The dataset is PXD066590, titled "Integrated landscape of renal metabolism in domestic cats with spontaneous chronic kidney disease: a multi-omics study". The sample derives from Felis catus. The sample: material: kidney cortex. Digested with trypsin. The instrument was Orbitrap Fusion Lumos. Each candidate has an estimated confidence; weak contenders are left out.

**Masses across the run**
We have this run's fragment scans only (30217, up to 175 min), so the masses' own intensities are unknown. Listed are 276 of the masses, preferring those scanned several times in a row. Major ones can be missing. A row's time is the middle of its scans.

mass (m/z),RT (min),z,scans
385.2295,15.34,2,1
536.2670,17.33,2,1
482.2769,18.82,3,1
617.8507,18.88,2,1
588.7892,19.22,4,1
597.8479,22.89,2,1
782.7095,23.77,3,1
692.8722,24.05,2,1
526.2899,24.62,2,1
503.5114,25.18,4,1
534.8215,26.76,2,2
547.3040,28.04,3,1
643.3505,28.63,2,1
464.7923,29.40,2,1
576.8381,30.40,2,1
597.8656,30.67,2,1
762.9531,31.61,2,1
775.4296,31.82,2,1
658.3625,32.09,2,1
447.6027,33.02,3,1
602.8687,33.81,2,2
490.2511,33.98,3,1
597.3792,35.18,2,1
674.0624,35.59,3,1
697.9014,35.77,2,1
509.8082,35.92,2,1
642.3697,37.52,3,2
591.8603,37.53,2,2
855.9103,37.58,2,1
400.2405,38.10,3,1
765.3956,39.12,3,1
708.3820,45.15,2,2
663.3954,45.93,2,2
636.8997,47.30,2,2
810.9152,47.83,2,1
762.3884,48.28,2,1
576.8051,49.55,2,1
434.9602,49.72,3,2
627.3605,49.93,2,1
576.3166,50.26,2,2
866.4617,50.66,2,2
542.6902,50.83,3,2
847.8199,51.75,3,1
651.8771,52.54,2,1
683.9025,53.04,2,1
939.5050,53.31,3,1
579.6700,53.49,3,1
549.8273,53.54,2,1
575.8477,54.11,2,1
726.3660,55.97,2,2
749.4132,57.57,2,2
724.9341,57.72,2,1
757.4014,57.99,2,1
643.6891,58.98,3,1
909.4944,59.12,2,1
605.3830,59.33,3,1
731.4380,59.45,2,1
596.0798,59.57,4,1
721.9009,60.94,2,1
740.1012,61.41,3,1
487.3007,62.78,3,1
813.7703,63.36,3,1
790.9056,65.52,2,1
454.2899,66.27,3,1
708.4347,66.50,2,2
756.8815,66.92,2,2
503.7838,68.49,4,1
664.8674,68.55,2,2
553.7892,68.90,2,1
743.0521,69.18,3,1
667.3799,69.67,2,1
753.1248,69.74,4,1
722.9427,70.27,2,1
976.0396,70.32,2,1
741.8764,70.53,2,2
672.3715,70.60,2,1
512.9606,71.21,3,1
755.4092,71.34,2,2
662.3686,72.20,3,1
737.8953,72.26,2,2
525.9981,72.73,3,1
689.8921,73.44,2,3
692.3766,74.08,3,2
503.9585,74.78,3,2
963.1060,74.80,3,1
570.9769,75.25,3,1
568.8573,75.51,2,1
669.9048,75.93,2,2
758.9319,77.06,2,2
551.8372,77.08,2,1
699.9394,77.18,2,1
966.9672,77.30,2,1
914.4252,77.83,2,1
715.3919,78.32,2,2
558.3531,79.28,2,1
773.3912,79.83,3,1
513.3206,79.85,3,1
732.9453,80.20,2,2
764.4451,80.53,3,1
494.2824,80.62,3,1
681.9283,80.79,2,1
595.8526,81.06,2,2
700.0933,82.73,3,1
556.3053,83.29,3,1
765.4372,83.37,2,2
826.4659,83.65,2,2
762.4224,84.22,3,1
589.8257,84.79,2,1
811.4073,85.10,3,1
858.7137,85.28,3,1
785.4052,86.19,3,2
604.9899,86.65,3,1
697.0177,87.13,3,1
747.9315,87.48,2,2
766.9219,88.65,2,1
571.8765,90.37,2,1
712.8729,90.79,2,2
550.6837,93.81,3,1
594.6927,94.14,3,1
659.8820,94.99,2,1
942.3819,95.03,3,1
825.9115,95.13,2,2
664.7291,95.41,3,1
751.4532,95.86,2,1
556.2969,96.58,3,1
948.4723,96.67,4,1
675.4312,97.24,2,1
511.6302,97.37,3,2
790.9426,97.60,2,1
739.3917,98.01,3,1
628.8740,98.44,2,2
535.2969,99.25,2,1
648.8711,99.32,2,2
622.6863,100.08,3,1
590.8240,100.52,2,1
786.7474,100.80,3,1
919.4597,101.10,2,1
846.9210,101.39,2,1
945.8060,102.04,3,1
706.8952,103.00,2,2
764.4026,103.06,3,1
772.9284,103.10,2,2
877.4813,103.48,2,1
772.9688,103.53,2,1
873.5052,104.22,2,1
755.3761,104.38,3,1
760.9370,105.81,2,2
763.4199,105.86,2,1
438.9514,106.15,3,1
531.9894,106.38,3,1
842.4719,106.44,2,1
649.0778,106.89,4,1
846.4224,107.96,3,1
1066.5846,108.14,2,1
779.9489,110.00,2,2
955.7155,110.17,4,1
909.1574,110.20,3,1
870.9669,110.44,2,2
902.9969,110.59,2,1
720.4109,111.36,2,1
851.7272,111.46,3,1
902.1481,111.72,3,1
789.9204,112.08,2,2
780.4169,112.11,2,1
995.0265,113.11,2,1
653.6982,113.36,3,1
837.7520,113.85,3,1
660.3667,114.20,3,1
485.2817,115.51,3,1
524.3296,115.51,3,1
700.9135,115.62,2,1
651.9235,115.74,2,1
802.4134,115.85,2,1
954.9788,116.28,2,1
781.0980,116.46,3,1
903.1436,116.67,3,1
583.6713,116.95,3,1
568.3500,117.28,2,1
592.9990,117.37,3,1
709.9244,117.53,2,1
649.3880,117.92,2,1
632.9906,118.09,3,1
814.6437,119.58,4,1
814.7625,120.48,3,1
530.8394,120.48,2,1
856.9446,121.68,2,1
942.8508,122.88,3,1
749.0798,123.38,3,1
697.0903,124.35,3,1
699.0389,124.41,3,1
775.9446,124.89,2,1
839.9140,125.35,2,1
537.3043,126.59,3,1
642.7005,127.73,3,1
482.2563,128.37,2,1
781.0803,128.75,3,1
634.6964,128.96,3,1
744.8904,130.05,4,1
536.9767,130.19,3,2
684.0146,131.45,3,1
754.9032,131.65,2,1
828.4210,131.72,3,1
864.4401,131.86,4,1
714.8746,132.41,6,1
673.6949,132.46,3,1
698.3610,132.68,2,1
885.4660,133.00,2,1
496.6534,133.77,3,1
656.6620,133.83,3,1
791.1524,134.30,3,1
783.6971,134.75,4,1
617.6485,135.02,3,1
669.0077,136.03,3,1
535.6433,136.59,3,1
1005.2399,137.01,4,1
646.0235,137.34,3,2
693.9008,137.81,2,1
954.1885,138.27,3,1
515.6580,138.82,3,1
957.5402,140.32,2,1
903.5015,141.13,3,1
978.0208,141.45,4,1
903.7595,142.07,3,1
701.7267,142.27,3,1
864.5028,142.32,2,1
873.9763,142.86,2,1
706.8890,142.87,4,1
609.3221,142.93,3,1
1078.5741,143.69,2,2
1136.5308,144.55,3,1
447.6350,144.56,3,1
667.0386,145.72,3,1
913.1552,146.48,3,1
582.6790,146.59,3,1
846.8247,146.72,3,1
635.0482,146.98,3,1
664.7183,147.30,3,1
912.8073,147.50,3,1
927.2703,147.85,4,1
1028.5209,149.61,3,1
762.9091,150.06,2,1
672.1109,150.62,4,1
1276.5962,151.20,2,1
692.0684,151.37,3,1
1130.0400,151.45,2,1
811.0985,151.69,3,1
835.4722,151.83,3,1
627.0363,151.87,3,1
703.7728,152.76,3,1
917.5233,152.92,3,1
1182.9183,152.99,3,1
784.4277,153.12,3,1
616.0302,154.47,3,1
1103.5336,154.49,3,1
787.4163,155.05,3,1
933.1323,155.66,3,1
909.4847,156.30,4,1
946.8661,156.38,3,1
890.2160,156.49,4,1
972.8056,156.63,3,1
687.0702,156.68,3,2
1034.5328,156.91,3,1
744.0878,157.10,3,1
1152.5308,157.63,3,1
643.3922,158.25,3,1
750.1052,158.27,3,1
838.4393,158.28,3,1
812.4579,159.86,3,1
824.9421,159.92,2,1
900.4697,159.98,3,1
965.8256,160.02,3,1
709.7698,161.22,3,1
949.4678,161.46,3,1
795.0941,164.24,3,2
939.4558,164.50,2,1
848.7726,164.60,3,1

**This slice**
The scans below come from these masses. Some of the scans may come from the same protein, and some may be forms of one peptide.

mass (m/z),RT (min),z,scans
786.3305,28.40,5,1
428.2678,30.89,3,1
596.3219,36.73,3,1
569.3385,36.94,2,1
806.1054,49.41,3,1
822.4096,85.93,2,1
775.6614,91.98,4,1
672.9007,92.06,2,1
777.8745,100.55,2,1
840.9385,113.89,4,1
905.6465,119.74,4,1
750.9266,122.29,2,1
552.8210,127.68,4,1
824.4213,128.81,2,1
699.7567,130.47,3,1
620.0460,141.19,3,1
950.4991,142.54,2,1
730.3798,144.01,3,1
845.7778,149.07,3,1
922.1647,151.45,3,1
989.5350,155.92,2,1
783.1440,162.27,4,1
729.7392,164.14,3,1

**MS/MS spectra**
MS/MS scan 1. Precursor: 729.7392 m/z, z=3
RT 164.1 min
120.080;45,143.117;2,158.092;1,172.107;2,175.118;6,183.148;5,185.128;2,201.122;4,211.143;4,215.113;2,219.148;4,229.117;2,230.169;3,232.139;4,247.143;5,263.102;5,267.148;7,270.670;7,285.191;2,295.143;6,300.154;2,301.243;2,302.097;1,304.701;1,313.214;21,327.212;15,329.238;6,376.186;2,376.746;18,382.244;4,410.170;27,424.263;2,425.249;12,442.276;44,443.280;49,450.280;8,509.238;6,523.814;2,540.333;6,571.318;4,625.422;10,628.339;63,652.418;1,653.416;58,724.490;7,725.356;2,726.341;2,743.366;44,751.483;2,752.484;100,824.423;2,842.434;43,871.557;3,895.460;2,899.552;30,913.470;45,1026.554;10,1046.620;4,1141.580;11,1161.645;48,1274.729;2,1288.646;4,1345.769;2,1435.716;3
What it could be:
- (+229.16)-VNPIVFFDIAVDGEPLGR (99%)
From: Peptidyl-prolyl cis-trans isomerase A (PPIA, Q8HXS3)
Ions assigned: 752.484 is b5 | 628.339 is y6 | 653.416 is b4 | 443.280 is b2 | 1161.645 is b8 | 913.470 is y9 | 120.080 is imm. F | 743.366 is y7 | 442.276 is y4 | 842.434 is y8 | 899.552 is b6 | 410.170 is internal FFD | 327.212 is y3-H2O | 425.249 is y4-NH3 | 1141.580 is y11 | 625.422 is a4 | 1026.554 is y10 | 267.148 is internal FF-CO | 724.490 is a5 | 540.333 is b3 | 329.238 is b1 | 509.238 is internal VFFD | 175.118 is y1 | 295.143 is internal FF | 183.148 is internal PI-CO | 263.102 is internal FD | 247.143 is internal VF | 571.318 is y5 | 1288.646 is y12 | 201.122 is internal DI-CO | 232.139 is y2 | 219.148 is internal VF-CO | 211.143 is internal PI | 1046.620 is b7 | 230.169 is whole tag | 871.557 is a6 | 1435.716 is y13 | 229.117 is internal DI | 300.154 is internal DIA | 301.243 is a1 | 376.186 is internal FDI | 726.341 is y7-NH3 | 895.460 is y9-H2O | 1274.729 is b9 | 215.113 is y2-NH3 | 725.356 is y7-H2O | 1345.769 is b10 | 424.263 is y4-H2O | 185.128 is internal IA | 824.423 is y8-H2O | 158.092 is y1-NH3 | 302.097 is internal DGE

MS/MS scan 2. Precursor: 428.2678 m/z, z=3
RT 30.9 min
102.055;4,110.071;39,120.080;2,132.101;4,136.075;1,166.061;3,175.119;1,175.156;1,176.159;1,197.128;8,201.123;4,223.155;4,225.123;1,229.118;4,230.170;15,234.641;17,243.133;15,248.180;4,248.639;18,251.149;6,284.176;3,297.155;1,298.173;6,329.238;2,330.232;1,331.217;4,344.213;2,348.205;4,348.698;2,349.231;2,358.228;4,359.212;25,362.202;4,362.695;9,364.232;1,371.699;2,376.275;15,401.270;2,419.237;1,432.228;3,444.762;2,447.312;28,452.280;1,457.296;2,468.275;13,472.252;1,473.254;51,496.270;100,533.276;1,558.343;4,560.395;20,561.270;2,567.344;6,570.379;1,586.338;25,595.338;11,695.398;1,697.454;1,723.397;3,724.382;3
What it could be:
- (+229.16)-QDIHLAK(+229.16) (99%)
From: Fibronectin type-II domain-containing protein (SEL1L, A0ABI7XVY0)
Ions assigned: 473.254 is b2 | 110.071 is imm. H | 447.312 is y2 | 586.338 is b3 | 560.395 is y3 | 376.275 is y1 | 230.170 is whole tag | 362.202 is b4²⁺ | 558.343 is a3 | 358.228 is b1 | 723.397 is b4 | 349.231 is y4²⁺ | 695.398 is a4 | 697.454 is y4 | 330.232 is a1 | 364.232 is internal IHL

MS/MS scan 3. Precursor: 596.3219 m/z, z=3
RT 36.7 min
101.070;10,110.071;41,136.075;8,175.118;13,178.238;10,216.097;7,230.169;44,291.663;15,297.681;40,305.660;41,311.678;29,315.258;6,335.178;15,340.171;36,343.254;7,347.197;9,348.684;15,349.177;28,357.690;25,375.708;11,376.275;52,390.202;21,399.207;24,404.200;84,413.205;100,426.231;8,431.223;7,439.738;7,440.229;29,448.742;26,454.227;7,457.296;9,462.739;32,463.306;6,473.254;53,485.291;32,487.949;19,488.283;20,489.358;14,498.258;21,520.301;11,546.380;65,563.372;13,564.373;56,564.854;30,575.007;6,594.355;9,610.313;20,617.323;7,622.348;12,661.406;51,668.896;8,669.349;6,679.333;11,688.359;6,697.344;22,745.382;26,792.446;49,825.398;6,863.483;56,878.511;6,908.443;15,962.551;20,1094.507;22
What it could be:
- (+229.16)-AGDHSQVAMN(+0.98)GLK(+229.16) (99%)
From: alanine transaminase (GPT, A0ABI7VSH9)
Ions assigned: 413.205 is b6²⁺ | 404.200 is b6-H2O²⁺ | 546.380 is y3 | 863.483 is y6 | 473.254 is b3 | 376.275 is y1 | 661.406 is y4 | 792.446 is y5 | 230.169 is whole tag | 110.071 is imm. H | 305.660 is b4²⁺ | 340.171 is b5-H2O²⁺ | 462.739 is b7²⁺ | 349.177 is b5²⁺ | 697.344 is b5 | 498.258 is b8²⁺ | 962.551 is y7 | 610.313 is b4 | 489.358 is y2 | 679.333 is b5-H2O | 101.070 is imm. Q | 454.227 is b7-NH3²⁺ | 216.097 is internal SQ | 669.349 is a5 | 825.398 is b6

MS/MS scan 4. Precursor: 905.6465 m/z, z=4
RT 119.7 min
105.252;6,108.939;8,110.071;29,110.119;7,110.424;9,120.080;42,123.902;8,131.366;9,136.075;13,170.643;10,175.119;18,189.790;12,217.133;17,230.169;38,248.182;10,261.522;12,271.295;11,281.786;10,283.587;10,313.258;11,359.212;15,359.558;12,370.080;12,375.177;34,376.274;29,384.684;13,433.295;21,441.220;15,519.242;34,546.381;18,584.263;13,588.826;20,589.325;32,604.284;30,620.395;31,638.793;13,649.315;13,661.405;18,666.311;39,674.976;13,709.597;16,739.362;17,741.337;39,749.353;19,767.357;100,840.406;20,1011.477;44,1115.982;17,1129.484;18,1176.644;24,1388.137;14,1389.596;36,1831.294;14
What it could be:
- (+229.16)-EC(+57.02)FTPFVN(+0.98)GSFFEHDGQPYC(+57.02)EVHYHER picked at isotope +1 (80%)
- (+229.16)-EC(+57.02)FTPFVNGSFFEHDGQ(+0.98)PYC(+57.02)EVHYHER picked at isotope +1 (10%)
From: Paxillin (PXN, A0ABI7ZX44)
Ions assigned, assuming the first: 767.357 is b4 | 1011.477 is b6 | 120.080 is imm. F | 741.337 is y5 | 666.311 is b3 | 230.169 is whole tag | 1389.596 is y10 | 519.242 is b2 | 604.284 is y4 | 110.071 is imm. H | 840.406 is y6 | 749.353 is b4-H2O | 1129.484 is y8 | 175.119 is y1 | 739.362 is a4 | 359.212 is b1 | 441.220 is y3 | 136.075 is imm. Y

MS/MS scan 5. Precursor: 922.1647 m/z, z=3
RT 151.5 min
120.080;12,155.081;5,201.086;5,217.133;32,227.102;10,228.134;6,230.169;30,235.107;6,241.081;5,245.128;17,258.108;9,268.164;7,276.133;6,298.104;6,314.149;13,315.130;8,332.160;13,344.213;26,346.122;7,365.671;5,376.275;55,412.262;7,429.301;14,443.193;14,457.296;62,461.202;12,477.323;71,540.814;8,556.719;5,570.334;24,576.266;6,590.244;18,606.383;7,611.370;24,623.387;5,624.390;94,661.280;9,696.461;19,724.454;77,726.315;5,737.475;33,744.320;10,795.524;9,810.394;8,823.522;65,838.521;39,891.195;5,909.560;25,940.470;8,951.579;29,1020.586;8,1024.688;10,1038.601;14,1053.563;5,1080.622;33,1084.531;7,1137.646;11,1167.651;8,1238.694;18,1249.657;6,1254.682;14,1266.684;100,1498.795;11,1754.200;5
What it could be:
- (+229.16)-NLPGLVQEGEPFSEEATLFTK(+229.16) (99%)
From: Staphylococcal nuclease domain-containing protein (SND1, A0ABI7WSD9)
Ions assigned: 1266.684 is b10 | 624.390 is y3 | 724.454 is b5 | 477.323 is y2 | 823.522 is b6 | 457.296 is b2 | 376.275 is y1 | 838.521 is y5 | 737.475 is y4 | 1080.622 is b8 | 217.133 is internal PF-CO | 230.169 is whole tag | 951.579 is b7 | 344.213 is b1 | 909.560 is y6 | 611.370 is b4 | 696.461 is a5 | 1238.694 is a10 | 590.244 is internal PFSEE | 245.128 is internal PF | 429.301 is a2 | 1254.682 is y9 | 1038.601 is y7 | 332.160 is internal PFS | 314.149 is internal PFS-H2O | 461.202 is internal EPFS | 120.080 is imm. F | 1137.646 is b9 | 1498.795 is y11 | 227.102 is internal EP | 795.524 is a6 | 661.280 is internal PFSEEA | 258.108 is internal QE | 1167.651 is y8 | 315.130 is internal QEG | 1020.586 is y7-H2O | 346.122 is internal SEE | 268.164 is internal LPG | 606.383 is y3-H2O | 228.134 is internal VQ | 235.107 is internal FS | 1249.657 is b10-NH3 | 155.081 is internal PG | 201.086 is internal EA

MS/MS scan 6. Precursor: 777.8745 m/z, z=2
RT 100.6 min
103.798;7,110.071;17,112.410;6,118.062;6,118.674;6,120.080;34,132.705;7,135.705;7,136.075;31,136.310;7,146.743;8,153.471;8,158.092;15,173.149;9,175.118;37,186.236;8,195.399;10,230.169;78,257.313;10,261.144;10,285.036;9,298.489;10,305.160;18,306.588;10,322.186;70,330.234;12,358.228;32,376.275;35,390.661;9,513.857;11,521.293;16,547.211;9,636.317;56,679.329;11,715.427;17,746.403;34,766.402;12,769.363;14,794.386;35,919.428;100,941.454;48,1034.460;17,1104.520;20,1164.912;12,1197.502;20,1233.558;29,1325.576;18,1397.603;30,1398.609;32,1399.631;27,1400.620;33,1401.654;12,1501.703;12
What it could be:
- (+229.16)-QYDGTFYEFR (99%)
From: NIPSNAP domain-containing protein (NIPSNAP3B, A0ABI7WQD2)
Ions assigned: 919.428 is y7 | 230.169 is whole tag | 322.186 is y2 | 636.317 is b3 | 941.454 is b6 | 175.118 is y1 | 794.386 is b5 | 120.080 is imm. F | 358.228 is b1 | 136.075 is imm. Y | 1233.558 is b8 | 1104.520 is b7 | 305.160 is y2-NH3 | 1034.460 is y8 | 521.293 is b2 | 158.092 is y1-NH3 | 769.363 is p-NH3²⁺ | 330.234 is a1

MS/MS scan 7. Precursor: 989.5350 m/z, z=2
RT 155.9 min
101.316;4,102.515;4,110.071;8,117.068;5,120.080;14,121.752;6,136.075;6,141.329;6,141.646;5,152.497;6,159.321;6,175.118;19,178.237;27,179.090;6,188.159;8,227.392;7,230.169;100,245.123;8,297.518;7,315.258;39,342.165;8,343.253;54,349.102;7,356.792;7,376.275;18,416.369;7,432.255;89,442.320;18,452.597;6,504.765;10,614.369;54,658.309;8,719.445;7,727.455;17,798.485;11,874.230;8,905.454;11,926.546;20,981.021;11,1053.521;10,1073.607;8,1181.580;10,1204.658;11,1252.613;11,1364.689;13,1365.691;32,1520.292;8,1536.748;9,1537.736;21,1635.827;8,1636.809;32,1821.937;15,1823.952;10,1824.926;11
What it could be:
- (+229.16)-IVGDLAQFMVQN(+0.98)GLSR (99%)
From: pyruvate carboxylase (PC, A0ABI8ASF2)
Ions assigned: 230.169 is whole tag | 432.255 is y4 | 343.253 is b1 | 614.369 is b4 | 315.258 is a1 | 926.546 is b7 | 175.118 is y1 | 442.320 is b2 | 727.455 is b5 | 120.080 is imm. F | 1364.689 is y12 | 1204.658 is b9 | 905.454 is y8 | 981.021 is p-NH3²⁺ | 798.485 is b6 | 1536.748 is y14 | 1073.607 is b8 | 658.309 is y6-NH3 | 245.123 is y2-NH3 | 1635.827 is y15

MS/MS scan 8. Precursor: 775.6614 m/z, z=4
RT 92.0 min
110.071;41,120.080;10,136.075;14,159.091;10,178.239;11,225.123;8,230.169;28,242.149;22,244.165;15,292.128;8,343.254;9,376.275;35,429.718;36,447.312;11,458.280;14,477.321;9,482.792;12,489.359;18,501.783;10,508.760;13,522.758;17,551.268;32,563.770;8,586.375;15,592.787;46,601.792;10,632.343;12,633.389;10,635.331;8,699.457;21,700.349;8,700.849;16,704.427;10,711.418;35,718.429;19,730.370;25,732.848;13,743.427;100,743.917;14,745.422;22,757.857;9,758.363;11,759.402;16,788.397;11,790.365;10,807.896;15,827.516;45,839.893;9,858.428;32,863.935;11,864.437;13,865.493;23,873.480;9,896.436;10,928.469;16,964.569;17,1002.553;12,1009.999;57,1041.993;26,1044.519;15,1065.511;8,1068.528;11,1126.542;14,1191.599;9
What it could be:
- (+229.16)-LVSGLQHPGSAGGVYESTQHFNDIK(+229.16) (90%)
From: L-type lectin-like domain-containing protein (LMAN1, A0ABI7XWC2)
Ions assigned: 827.516 is b6 | 110.071 is imm. H | 376.275 is y1 | 230.169 is whole tag | 865.493 is y5 | 745.422 is b14²⁺ | 699.457 is b5 | 718.429 is y4 | 489.359 is y2 | 964.569 is b7 | 586.375 is b4 | 136.075 is imm. Y | 1002.553 is y6 | 482.792 is b7²⁺ | 1068.528 is y18²⁺ | 120.080 is imm. F | 501.783 is y6²⁺ | 343.254 is b1 | 1191.599 is b21²⁺

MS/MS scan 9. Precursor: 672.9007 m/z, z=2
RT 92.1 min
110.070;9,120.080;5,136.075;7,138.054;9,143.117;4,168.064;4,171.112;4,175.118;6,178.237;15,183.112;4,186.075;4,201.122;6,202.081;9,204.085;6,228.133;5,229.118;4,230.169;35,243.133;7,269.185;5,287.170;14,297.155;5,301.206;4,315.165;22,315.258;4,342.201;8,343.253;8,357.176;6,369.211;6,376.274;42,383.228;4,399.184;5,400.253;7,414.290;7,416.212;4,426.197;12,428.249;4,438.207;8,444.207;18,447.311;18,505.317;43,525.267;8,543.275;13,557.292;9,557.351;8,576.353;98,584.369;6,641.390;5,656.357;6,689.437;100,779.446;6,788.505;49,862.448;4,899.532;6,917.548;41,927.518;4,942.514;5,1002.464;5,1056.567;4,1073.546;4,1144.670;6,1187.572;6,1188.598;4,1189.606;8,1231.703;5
What it could be:
- ISGGLEVLAEK(+229.16) (99%)
From: Acidic leucine-rich nuclear phosphoprotein 32 family member (ANP32A, A0ABI7Z2A4)
Ions assigned: 689.437 is y4 | 576.353 is y3 | 788.505 is y5 | 505.317 is y2 | 376.274 is y1 | 917.548 is y6 | 230.169 is whole tag | 315.165 is b4 | 287.170 is a4 | 202.081 is internal SGG | 557.292 is b6 | 342.201 is internal LEV | 243.133 is internal LE | 400.253 is a5 | 201.122 is b2 | 1144.670 is y9 | 899.532 is y6-H2O | 656.357 is b7 | 357.176 is internal GGLE | 228.133 is internal GGL | 297.155 is b4-H2O | 1231.703 is y10 | 428.249 is b5 | 183.112 is b2-H2O | 143.117 is internal GL-CO | 229.118 is internal EV | 171.112 is internal GL

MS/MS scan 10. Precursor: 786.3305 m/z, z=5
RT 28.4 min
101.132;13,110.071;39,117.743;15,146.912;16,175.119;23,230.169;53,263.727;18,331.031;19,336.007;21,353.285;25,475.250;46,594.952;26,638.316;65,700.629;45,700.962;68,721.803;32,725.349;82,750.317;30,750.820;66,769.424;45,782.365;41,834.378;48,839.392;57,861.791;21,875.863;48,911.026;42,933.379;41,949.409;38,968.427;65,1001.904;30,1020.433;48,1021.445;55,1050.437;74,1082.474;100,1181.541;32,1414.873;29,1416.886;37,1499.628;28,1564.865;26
What it could be:
- (+229.16)-NMYSGGENVQMN(+0.98)GDTPHDGGHGGGGGGHADC(+57.02)EELQR (85%)
From: Anion exchange protein (SLC4A4, A0ABI7XV37)
Ions assigned: 1082.474 is b8 | 725.349 is b4 | 1050.437 is y21²⁺ | 700.962 is y21³⁺ M+1 | 968.427 is b7 | 638.316 is b3 | 839.392 is b6 | 1021.445 is y8 M+1 | 230.169 is whole tag | 875.863 is y18²⁺ | 834.378 is y6 | 1020.433 is y8 | 475.250 is b2 | 700.629 is y21³⁺ | 782.365 is b5 | 933.379 is y19²⁺ | 110.071 is imm. H | 949.409 is y7 | 1181.541 is b9 | 721.803 is y14²⁺ | 750.317 is y15²⁺ | 1001.904 is y20²⁺ | 1499.628 is y15 | 175.119 is y1

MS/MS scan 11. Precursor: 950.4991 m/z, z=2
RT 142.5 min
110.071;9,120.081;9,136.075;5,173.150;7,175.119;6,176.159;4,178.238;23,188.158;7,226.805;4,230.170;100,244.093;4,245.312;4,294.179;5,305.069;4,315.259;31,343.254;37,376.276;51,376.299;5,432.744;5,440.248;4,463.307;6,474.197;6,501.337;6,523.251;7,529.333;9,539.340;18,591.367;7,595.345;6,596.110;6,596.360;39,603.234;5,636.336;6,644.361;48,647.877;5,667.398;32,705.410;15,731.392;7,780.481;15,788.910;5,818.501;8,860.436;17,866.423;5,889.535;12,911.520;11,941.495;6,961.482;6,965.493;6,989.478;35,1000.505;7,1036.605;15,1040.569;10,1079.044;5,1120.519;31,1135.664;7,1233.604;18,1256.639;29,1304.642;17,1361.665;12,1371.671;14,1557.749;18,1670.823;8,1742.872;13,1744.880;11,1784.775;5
What it could be:
- (+229.16)-IWDSEEMLAGYK(+229.16) (99%)
From: Asparagine--tRNA ligase, cytoplasmic (NARS1, A0ABI7YM19)
Ions assigned: 230.170 is whole tag | 376.276 is y1 | 644.361 is b3 | 596.360 is y3 | 343.254 is b1 | 989.478 is b6 | 667.398 is y4 | 1120.519 is b7 | 315.259 is a1 | 1256.639 is y9 | 539.340 is y2 | 1557.749 is y11 | 1233.604 is b8 | 860.436 is b5 | 1304.642 is b9 | 780.481 is y5 | 1371.671 is y10 | 1361.665 is b10 | 911.520 is y6 | 1040.569 is y7 | 529.333 is b2 | 731.392 is b4 | 941.495 is p-H2O²⁺ | 501.337 is a2 | 961.482 is a6 | 136.075 is imm. Y

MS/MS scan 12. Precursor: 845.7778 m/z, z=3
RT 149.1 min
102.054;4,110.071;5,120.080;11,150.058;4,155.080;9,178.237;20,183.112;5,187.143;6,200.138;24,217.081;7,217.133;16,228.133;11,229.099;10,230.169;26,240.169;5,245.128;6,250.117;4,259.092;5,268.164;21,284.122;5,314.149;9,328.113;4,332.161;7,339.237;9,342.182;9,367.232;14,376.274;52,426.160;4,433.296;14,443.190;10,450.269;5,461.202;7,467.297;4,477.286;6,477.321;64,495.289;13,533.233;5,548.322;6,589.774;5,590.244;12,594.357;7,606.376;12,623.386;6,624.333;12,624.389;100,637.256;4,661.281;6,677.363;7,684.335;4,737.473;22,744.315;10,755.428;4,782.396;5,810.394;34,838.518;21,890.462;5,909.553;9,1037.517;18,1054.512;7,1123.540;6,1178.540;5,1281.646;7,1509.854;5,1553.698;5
Against scan 5, the neutral mass is about 229.16 Da lighter. Recurring here: scan 5's y1, y2, y3, y4, y5 and y6. Moved by the same mass: scan 5's b2 to 228.133, b5 to 495.289, b6 to 594.357, b10 to 1037.517.
What it could be:
- NLPGLVQEGEPFSEEATLFTK(+229.16) (99%)
From: Staphylococcal nuclease domain-containing protein (SND1, A0ABI7WSD9)
Ions assigned: 624.389 is y3 | 477.321 is y2 | 376.274 is y1 | 230.169 is whole tag | 200.138 is a2 | 737.473 is y4 | 838.518 is y5 | 268.164 is internal LPG | 1037.517 is b10 | 217.133 is internal PF-CO | 367.232 is internal PGLV | 495.289 is b5 | 590.244 is internal PFSEE | 606.376 is y3-H2O | 624.333 is internal PGLVQE | 120.080 is imm. F | 228.133 is b2 | 155.080 is internal PG | 314.149 is internal PFS-H2O | 909.553 is y6 | 217.081 is internal SE | 461.202 is internal EPFS | 594.357 is b6 | 1281.646 is b12 | 332.161 is internal PFS | 245.128 is internal PF | 661.281 is internal PFSEEA | 890.462 is b9-H2O | 259.092 is internal EE | 284.122 is internal GEP | 102.054 is imm. E | 467.297 is a5

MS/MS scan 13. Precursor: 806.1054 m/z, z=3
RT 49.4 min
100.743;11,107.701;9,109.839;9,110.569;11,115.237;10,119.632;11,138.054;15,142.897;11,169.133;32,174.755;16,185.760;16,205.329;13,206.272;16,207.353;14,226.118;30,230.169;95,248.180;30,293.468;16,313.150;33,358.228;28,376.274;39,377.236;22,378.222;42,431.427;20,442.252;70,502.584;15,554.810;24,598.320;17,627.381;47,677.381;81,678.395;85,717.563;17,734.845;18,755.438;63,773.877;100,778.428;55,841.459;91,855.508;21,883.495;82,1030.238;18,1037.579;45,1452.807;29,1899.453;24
What it could be:
- (+229.16)-FIHQQPQSPSPVYGSSAK(+229.16) (99%)
From: Paxillin (PXN, A0ABI7ZX44)
Ions assigned: 230.169 is whole tag | 841.459 is y6 | 678.395 is y5 | 883.495 is b5 | 442.252 is b5²⁺ | 755.438 is b4 | 627.381 is b3 | 1037.579 is y8 | 378.222 is b4²⁺ | 376.274 is y1 | 313.150 is internal PQS | 226.118 is internal QP | 554.810 is b7²⁺ | 377.236 is b1 | 598.320 is b8²⁺

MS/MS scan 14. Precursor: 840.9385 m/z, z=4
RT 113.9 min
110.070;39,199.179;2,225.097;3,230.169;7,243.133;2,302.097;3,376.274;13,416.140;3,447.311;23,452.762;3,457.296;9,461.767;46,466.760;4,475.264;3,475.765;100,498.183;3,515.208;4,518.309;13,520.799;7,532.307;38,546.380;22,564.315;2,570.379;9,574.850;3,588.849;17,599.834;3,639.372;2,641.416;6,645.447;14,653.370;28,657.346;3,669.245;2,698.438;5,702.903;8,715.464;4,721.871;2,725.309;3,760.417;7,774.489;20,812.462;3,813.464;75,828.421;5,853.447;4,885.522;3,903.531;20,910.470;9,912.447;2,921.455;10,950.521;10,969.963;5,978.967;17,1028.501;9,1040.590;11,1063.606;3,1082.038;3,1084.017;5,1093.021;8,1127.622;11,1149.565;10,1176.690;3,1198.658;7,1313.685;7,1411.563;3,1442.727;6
What it could be: no peptide assigned

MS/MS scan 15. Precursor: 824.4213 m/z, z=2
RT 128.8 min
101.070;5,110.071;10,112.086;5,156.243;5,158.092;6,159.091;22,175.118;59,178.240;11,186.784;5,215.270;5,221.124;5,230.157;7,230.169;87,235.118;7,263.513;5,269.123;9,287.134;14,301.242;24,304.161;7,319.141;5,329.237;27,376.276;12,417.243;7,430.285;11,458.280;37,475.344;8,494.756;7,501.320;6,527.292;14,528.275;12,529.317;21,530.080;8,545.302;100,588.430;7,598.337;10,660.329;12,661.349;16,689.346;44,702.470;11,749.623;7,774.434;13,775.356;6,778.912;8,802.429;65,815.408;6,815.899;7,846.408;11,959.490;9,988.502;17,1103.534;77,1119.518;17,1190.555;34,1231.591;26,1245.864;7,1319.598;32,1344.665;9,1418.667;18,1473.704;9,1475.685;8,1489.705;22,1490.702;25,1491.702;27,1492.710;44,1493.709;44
What it could be:
- (+229.16)-VEAC(+57.02)LWDQLER (99%)
From: Gamma-interferon-inducible lysosomal thiol reductase (IFI30, A0ABI8AEH2)
Ions assigned: 545.302 is y4 | 230.169 is whole tag | 1103.534 is b7 | 802.429 is b5 | 175.118 is y1 | 689.346 is b4 | 458.280 is b2 | 1190.555 is y9 | 1319.598 is y10 | 329.237 is b1 | 1231.591 is b8 | 301.242 is a1 | 159.091 is imm. W | 529.317 is b3 | 988.502 is b6 | 1119.518 is y8 | 661.349 is a4 | 287.134 is y2-NH3 | 527.292 is y4-H2O | 774.434 is a5 | 660.329 is y5 | 528.275 is y4-NH3 | 846.408 is y6 | 430.285 is a2 | 1473.704 is b10 | 959.490 is y7 | 1344.665 is b9 | 815.899 is p-NH3²⁺ | 417.243 is y3 | 304.161 is y2 | 501.320 is a3 | 815.408 is p-H2O²⁺ | 158.092 is y1-NH3 | 112.086 is imm. R-NH3 | 101.070 is imm. Q

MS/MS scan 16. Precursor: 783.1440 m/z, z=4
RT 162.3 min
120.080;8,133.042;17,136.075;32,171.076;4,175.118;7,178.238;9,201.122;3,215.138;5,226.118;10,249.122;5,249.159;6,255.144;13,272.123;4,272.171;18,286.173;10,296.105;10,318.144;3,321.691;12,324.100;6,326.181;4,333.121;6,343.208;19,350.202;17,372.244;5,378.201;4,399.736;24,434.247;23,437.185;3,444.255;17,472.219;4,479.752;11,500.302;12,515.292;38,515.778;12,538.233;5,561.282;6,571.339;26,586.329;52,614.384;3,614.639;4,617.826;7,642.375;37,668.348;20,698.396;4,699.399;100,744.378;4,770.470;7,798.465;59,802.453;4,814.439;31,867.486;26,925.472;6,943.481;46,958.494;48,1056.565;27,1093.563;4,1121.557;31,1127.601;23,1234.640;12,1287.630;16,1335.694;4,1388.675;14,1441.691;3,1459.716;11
What it could be:
- (+229.16)-AAQAAGVC(+57.02)YITSTFATC(+57.02)ALEDIAATAPR (99%)
From: FMN hydroxy acid dehydrogenase domain-containing protein (HAO2, A0ABI8A0C7)
Ions assigned: 699.399 is b6 | 798.465 is b7 | 586.329 is y6 | 958.494 is b8 | 943.481 is y9 | 515.292 is y5 | 642.375 is b5 | 136.075 is imm. Y | 814.439 is y8 | 1121.557 is b9 | 1056.565 is y10 | 571.339 is b4 | 1127.601 is y11 | 343.208 is y3 | 272.171 is y2 | 444.255 is y4 | 133.042 is imm. C(cam) | 1287.630 is y12 | 1388.675 is y13 | 255.144 is y2-NH3 | 500.302 is b3 | 1234.640 is b10 | 1459.716 is y14 | 296.105 is internal C(+57.02)Y-CO | 120.080 is imm. F | 770.470 is a7 | 175.118 is y1 | 324.100 is internal C(+57.02)Y | 333.121 is internal ATC(+57.02) | 925.472 is y9-H2O | 372.244 is b2 | 215.138 is internal IT | 249.122 is internal TF | 538.233 is internal C(+57.02)YIT | 378.201 is internal YIT | 1335.694 is b11 | 326.181 is y3-NH3 | 1093.563 is a9 | 437.185 is internal C(+57.02)YI | 614.384 is a5

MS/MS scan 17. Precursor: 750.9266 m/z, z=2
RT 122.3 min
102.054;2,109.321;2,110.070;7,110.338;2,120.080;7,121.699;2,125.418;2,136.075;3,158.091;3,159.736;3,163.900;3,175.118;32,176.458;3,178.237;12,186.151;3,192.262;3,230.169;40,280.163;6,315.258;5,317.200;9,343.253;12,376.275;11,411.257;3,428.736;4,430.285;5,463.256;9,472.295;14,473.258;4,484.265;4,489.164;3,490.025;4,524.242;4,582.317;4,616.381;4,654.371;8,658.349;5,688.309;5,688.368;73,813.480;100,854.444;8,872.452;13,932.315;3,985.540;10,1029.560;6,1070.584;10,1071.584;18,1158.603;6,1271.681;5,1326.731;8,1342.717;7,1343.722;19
What it could be:
- (+229.16)-LETDPSIILDR (99%)
From: DNA/pantothenate metabolism flavoprotein C-terminal domain-containing protein (PPCS, A0ABI8ABC3)
Ions assigned: 813.480 is y7 | 688.368 is b4 | 230.169 is whole tag | 175.118 is y1 | 472.295 is b2 | 872.452 is b6 | 343.253 is b1 | 985.540 is b7 | 1326.731 is b10 | 854.444 is b6-H2O | 1029.560 is y9 | 1158.603 is y10 | 315.258 is a1 | 411.257 is internal PSII | 158.091 is y1-NH3 | 102.054 is imm. E

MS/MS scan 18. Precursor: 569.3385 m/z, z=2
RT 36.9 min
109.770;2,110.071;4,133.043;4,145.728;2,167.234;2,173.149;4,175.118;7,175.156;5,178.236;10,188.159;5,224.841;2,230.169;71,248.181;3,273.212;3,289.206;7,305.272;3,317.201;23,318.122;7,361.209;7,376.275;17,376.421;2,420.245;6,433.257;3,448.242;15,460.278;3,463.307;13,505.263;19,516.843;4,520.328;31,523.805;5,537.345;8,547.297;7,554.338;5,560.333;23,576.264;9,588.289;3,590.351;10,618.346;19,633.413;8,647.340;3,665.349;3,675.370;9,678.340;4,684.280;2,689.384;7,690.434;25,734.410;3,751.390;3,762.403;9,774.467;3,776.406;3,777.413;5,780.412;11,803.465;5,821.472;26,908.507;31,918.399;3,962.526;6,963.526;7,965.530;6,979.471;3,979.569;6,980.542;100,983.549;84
What it could be:
- (+229.16)-SMGLGSK(+229.16) (99%)
From: pyruvate carboxylase (PC, A0ABI8ASF2)
Ions assigned: 230.169 is whole tag | 520.328 is y3 | 821.472 is y6 | 690.434 is y5 | 317.201 is b1 | 560.333 is p-H2O²⁺ | 505.263 is b3 | 618.346 is b4 | 376.275 is y1 | 448.242 is b2 | 463.307 is y2 | 590.351 is a4 | 675.370 is b5 | 762.403 is b6 | 633.413 is y4 | 289.206 is a1 | 420.245 is a2 | 803.465 is y6-H2O | 734.410 is a6

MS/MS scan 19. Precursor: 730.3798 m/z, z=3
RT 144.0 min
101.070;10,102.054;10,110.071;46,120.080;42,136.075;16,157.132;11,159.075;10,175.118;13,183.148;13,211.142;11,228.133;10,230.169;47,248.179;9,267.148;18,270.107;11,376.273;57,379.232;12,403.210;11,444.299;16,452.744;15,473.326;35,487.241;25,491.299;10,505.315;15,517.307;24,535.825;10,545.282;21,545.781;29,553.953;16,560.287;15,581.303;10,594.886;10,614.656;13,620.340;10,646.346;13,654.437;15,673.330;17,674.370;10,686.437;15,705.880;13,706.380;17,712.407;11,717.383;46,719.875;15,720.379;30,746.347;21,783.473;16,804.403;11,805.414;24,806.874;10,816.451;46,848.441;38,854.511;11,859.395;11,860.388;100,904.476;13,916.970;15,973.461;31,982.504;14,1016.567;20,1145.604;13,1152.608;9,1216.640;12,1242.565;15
What it could be:
- (+229.16)-DTNGENIAESLVAEGLATR (99%)
From: Staphylococcal nuclease domain-containing protein (SND1, A0ABI7WSD9)
Ions assigned: 860.388 is b6 | 230.169 is whole tag | 717.383 is y7 | 816.451 is y8 | 517.307 is y5 | 746.347 is b5 | 1016.567 is y10 | 560.287 is b3 | 1242.565 is b10-H2O | 175.118 is y1 | 646.346 is y6 | 1145.604 is y11 | 1216.640 is y12 | 102.054 is imm. E

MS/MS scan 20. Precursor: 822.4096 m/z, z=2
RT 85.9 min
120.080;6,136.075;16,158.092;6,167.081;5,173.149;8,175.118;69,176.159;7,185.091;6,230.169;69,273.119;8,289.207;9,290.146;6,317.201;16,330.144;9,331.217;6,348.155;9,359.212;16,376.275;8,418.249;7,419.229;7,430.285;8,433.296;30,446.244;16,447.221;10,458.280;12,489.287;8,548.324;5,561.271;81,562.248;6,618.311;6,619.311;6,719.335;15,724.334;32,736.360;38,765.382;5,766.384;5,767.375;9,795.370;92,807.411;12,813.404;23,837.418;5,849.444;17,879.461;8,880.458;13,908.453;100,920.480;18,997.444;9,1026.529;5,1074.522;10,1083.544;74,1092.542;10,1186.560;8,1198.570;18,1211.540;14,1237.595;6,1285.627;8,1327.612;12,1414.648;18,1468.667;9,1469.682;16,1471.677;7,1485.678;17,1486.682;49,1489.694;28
What it could be:
- (+229.16)-SEDYALPSYVDR (99%)
From: Cytochrome c oxidase subunit 4 (COX4I1, A0ABI7WGZ5)
Ions assigned: 908.453 is b6 | 795.370 is b5 | 561.271 is b3 | 1083.544 is y9 | 230.169 is whole tag | 175.118 is y1 | 736.360 is y6 | 724.334 is b4 | 813.404 is p-H2O²⁺ | 920.480 is y8 | 1198.570 is y10 | 849.444 is y7 | 317.201 is b1 | 446.244 is b2 | 136.075 is imm. Y | 719.335 is y6-NH3 | 880.458 is a6 | 1327.612 is y11 | 1074.522 is b8-H2O | 1092.542 is b8 | 447.221 is internal PSYV | 289.207 is a1 | 767.375 is a5 | 348.155 is internal PSY | 330.144 is internal PSY-H2O | 273.119 is y2-NH3 | 418.249 is a2 | 185.091 is internal PS | 158.092 is y1-NH3 | 1237.595 is b9-H2O | 290.146 is y2 | 562.248 is internal PSYVD | 167.081 is internal PS-H2O

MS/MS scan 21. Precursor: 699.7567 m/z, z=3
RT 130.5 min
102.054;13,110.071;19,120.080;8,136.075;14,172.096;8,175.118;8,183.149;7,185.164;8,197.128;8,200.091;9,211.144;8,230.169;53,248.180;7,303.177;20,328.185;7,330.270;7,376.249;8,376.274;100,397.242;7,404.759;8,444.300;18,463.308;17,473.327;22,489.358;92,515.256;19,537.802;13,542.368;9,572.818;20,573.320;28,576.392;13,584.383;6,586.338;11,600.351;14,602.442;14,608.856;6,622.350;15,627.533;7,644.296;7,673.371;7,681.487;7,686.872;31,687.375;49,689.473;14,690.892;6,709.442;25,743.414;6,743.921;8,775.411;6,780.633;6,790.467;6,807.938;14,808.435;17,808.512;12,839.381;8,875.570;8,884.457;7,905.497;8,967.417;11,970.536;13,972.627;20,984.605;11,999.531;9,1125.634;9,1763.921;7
What it could be:
- (+229.16)-TLPPAVSTEPSVILSK(+229.16) (99%)
From: Metadherin (MTDH, A0ABI7ZI33)
Ions assigned: 376.274 is y1 | 230.169 is whole tag | 709.442 is b5 | 972.627 is y7 | 444.300 is b2 | 463.308 is y2 | 689.473 is y4 | 102.054 is imm. E | 576.392 is y3 | 808.512 is b6 | 1125.634 is b9 | 875.570 is y6 | 397.242 is internal PSVI
Likely also present: (+229.16)-RDVQTPFAVELEVLEGHEPDAGR, 4+, precursor 699.11. Ions: 175.118 is y1 | 303.177 is y3 | 515.256 is y5 | 644.296 is y6 | 967.417 is y9

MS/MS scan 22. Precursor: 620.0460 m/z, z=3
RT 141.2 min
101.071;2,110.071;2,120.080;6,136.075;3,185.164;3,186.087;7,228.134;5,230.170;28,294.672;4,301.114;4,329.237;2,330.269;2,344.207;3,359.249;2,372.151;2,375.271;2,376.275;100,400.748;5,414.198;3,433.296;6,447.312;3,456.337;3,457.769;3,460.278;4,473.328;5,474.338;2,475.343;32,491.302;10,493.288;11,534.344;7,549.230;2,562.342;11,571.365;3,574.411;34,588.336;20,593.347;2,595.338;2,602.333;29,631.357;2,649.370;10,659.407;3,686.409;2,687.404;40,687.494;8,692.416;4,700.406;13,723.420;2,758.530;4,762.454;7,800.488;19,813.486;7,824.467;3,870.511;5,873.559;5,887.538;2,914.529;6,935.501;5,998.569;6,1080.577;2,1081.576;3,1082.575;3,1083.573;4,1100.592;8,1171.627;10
What it could be:
- (+229.16)-VMQVLNADAIVVK(+229.16) (99%)
From: Staphylococcal nuclease domain-containing protein (SND1, A0ABI7WSD9)
Ions assigned: 376.275 is y1 | 687.404 is b4 | 574.411 is y3 | 475.343 is y2 | 230.170 is whole tag | 588.336 is b3 | 800.488 is b5 | 1171.627 is b9 | 687.494 is y4 | 1100.592 is b8 | 186.087 is internal NA | 914.529 is b6 | 873.559 is y6 | 228.134 is internal QV | 460.278 is b2 | 301.114 is internal NAD | 1083.573 is b8-NH3 | 758.530 is y5 | 1082.575 is b8-H2O | 659.407 is a4 | 414.198 is internal LNAD | 101.071 is imm. Q | 329.237 is b1 | 359.249 is y1-NH3 | 372.151 is internal NADA
Likely also present: (+229.16)-EVLELGQVLDTGK(+229.16), 3+, precursor 620.37. Ions: 433.296 is y2 | 534.344 is y3 | 571.365 is b3 | 649.370 is y4 | 700.406 is b4 | 762.454 is y5 | 813.486 is b5 | 870.511 is b6 | 998.569 is b7

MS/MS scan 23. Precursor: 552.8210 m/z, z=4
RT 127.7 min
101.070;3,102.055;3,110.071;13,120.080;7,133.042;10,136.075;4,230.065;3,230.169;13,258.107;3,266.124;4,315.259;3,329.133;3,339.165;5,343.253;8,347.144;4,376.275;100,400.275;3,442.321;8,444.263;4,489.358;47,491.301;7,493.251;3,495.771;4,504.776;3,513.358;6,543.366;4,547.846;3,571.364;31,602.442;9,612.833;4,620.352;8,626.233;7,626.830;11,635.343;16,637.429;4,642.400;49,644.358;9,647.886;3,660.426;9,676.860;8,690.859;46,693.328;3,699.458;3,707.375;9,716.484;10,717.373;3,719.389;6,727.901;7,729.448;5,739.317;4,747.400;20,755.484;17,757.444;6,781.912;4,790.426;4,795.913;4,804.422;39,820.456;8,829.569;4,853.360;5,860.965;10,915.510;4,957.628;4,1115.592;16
What it could be:
- (+229.16)-EVIASTN(+0.98)SNLIM(+15.99)SLLK(+229.16) (20%)
- (+229.16)-EVIASTNSN(+0.98)LIM(+15.99)SLLK(+229.16) (15%)
- (+229.16)-QGRMSSFQLNLNLLK(+229.16) picked at isotope +1 (10%)
From: Dynein axonemal heavy chain 1 (DNAH1, A0ABI8A641), if the peptide is right
Ions assigned, assuming the first: 376.275 is y1 | 642.400 is b4 | 489.358 is y2 | 571.364 is b3 | 230.169 is whole tag | 602.442 is y3 | 543.366 is a3 | 102.055 is imm. E

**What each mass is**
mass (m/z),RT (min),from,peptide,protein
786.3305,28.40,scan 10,(+229.16)-NMYSGGENVQMN(+0.98)GDTPHDGGHGGGGGGHADC(+57.02)EELQR,SLC4A4
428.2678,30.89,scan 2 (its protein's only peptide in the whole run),(+229.16)-QDIHLAK(+229.16),SEL1L (rests on one peptide)
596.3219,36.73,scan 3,(+229.16)-AGDHSQVAMN(+0.98)GLK(+229.16),GPT
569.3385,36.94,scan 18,(+229.16)-SMGLGSK(+229.16),pyruvate carboxylase (A0ABI8ASF2)
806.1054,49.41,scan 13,(+229.16)-FIHQQPQSPSPVYGSSAK(+229.16),PXN
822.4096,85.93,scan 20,(+229.16)-SEDYALPSYVDR,COX4I1
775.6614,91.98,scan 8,(+229.16)-LVSGLQHPGSAGGVYESTQHFNDIK(+229.16),LMAN1
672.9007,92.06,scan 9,ISGGLEVLAEK(+229.16),ANP32A
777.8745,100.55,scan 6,(+229.16)-QYDGTFYEFR,NIPSNAP3B
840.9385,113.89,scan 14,not assigned,-
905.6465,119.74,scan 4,(+229.16)-EC(+57.02)FTPFVN(+0.98)GSFFEHDGQPYC(+57.02)EVHYHER picked at isotope +1 (uncertain),PXN
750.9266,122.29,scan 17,(+229.16)-LETDPSIILDR,PPCS
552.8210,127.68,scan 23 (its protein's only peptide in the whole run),(+229.16)-EVIASTN(+0.98)SNLIM(+15.99)SLLK(+229.16) (only a guess),"DNAH1, if the peptide is right (rests on one peptide)"
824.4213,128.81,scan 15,(+229.16)-VEAC(+57.02)LWDQLER,IFI30
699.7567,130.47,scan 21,(+229.16)-TLPPAVSTEPSVILSK(+229.16),MTDH
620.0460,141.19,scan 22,(+229.16)-VMQVLNADAIVVK(+229.16),SND1
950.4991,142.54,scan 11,(+229.16)-IWDSEEMLAGYK(+229.16),NARS1
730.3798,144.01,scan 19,(+229.16)-DTNGENIAESLVAEGLATR,SND1
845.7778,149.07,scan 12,NLPGLVQEGEPFSEEATLFTK(+229.16),SND1
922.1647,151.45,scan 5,(+229.16)-NLPGLVQEGEPFSEEATLFTK(+229.16),SND1
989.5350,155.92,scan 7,(+229.16)-IVGDLAQFMVQN(+0.98)GLSR,pyruvate carboxylase (A0ABI8ASF2)
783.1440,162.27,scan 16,(+229.16)-AAQAAGVC(+57.02)YITSTFATC(+57.02)ALEDIAATAPR,HAO2
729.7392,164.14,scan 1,(+229.16)-VNPIVFFDIAVDGEPLGR,PPIA

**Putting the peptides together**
- Scans 4 and 13: 2 peptides of Paxillin (PXN, A0ABI7ZX44). These scans cover residues 76-93 and 1002-1028 of its 1089 residues.
- Scans 5, 12, 19 and 22: 3 peptides of Staphylococcal nuclease domain-containing protein (SND1, A0ABI7WSD9). These scans cover residues 117-135, 347-359 and 566-586 of its 910 residues.
- Scans 7 and 18: 2 peptides of pyruvate carboxylase (PC, A0ABI8ASF2). These scans cover residues 945-951 and 978-993 of its 1243 residues.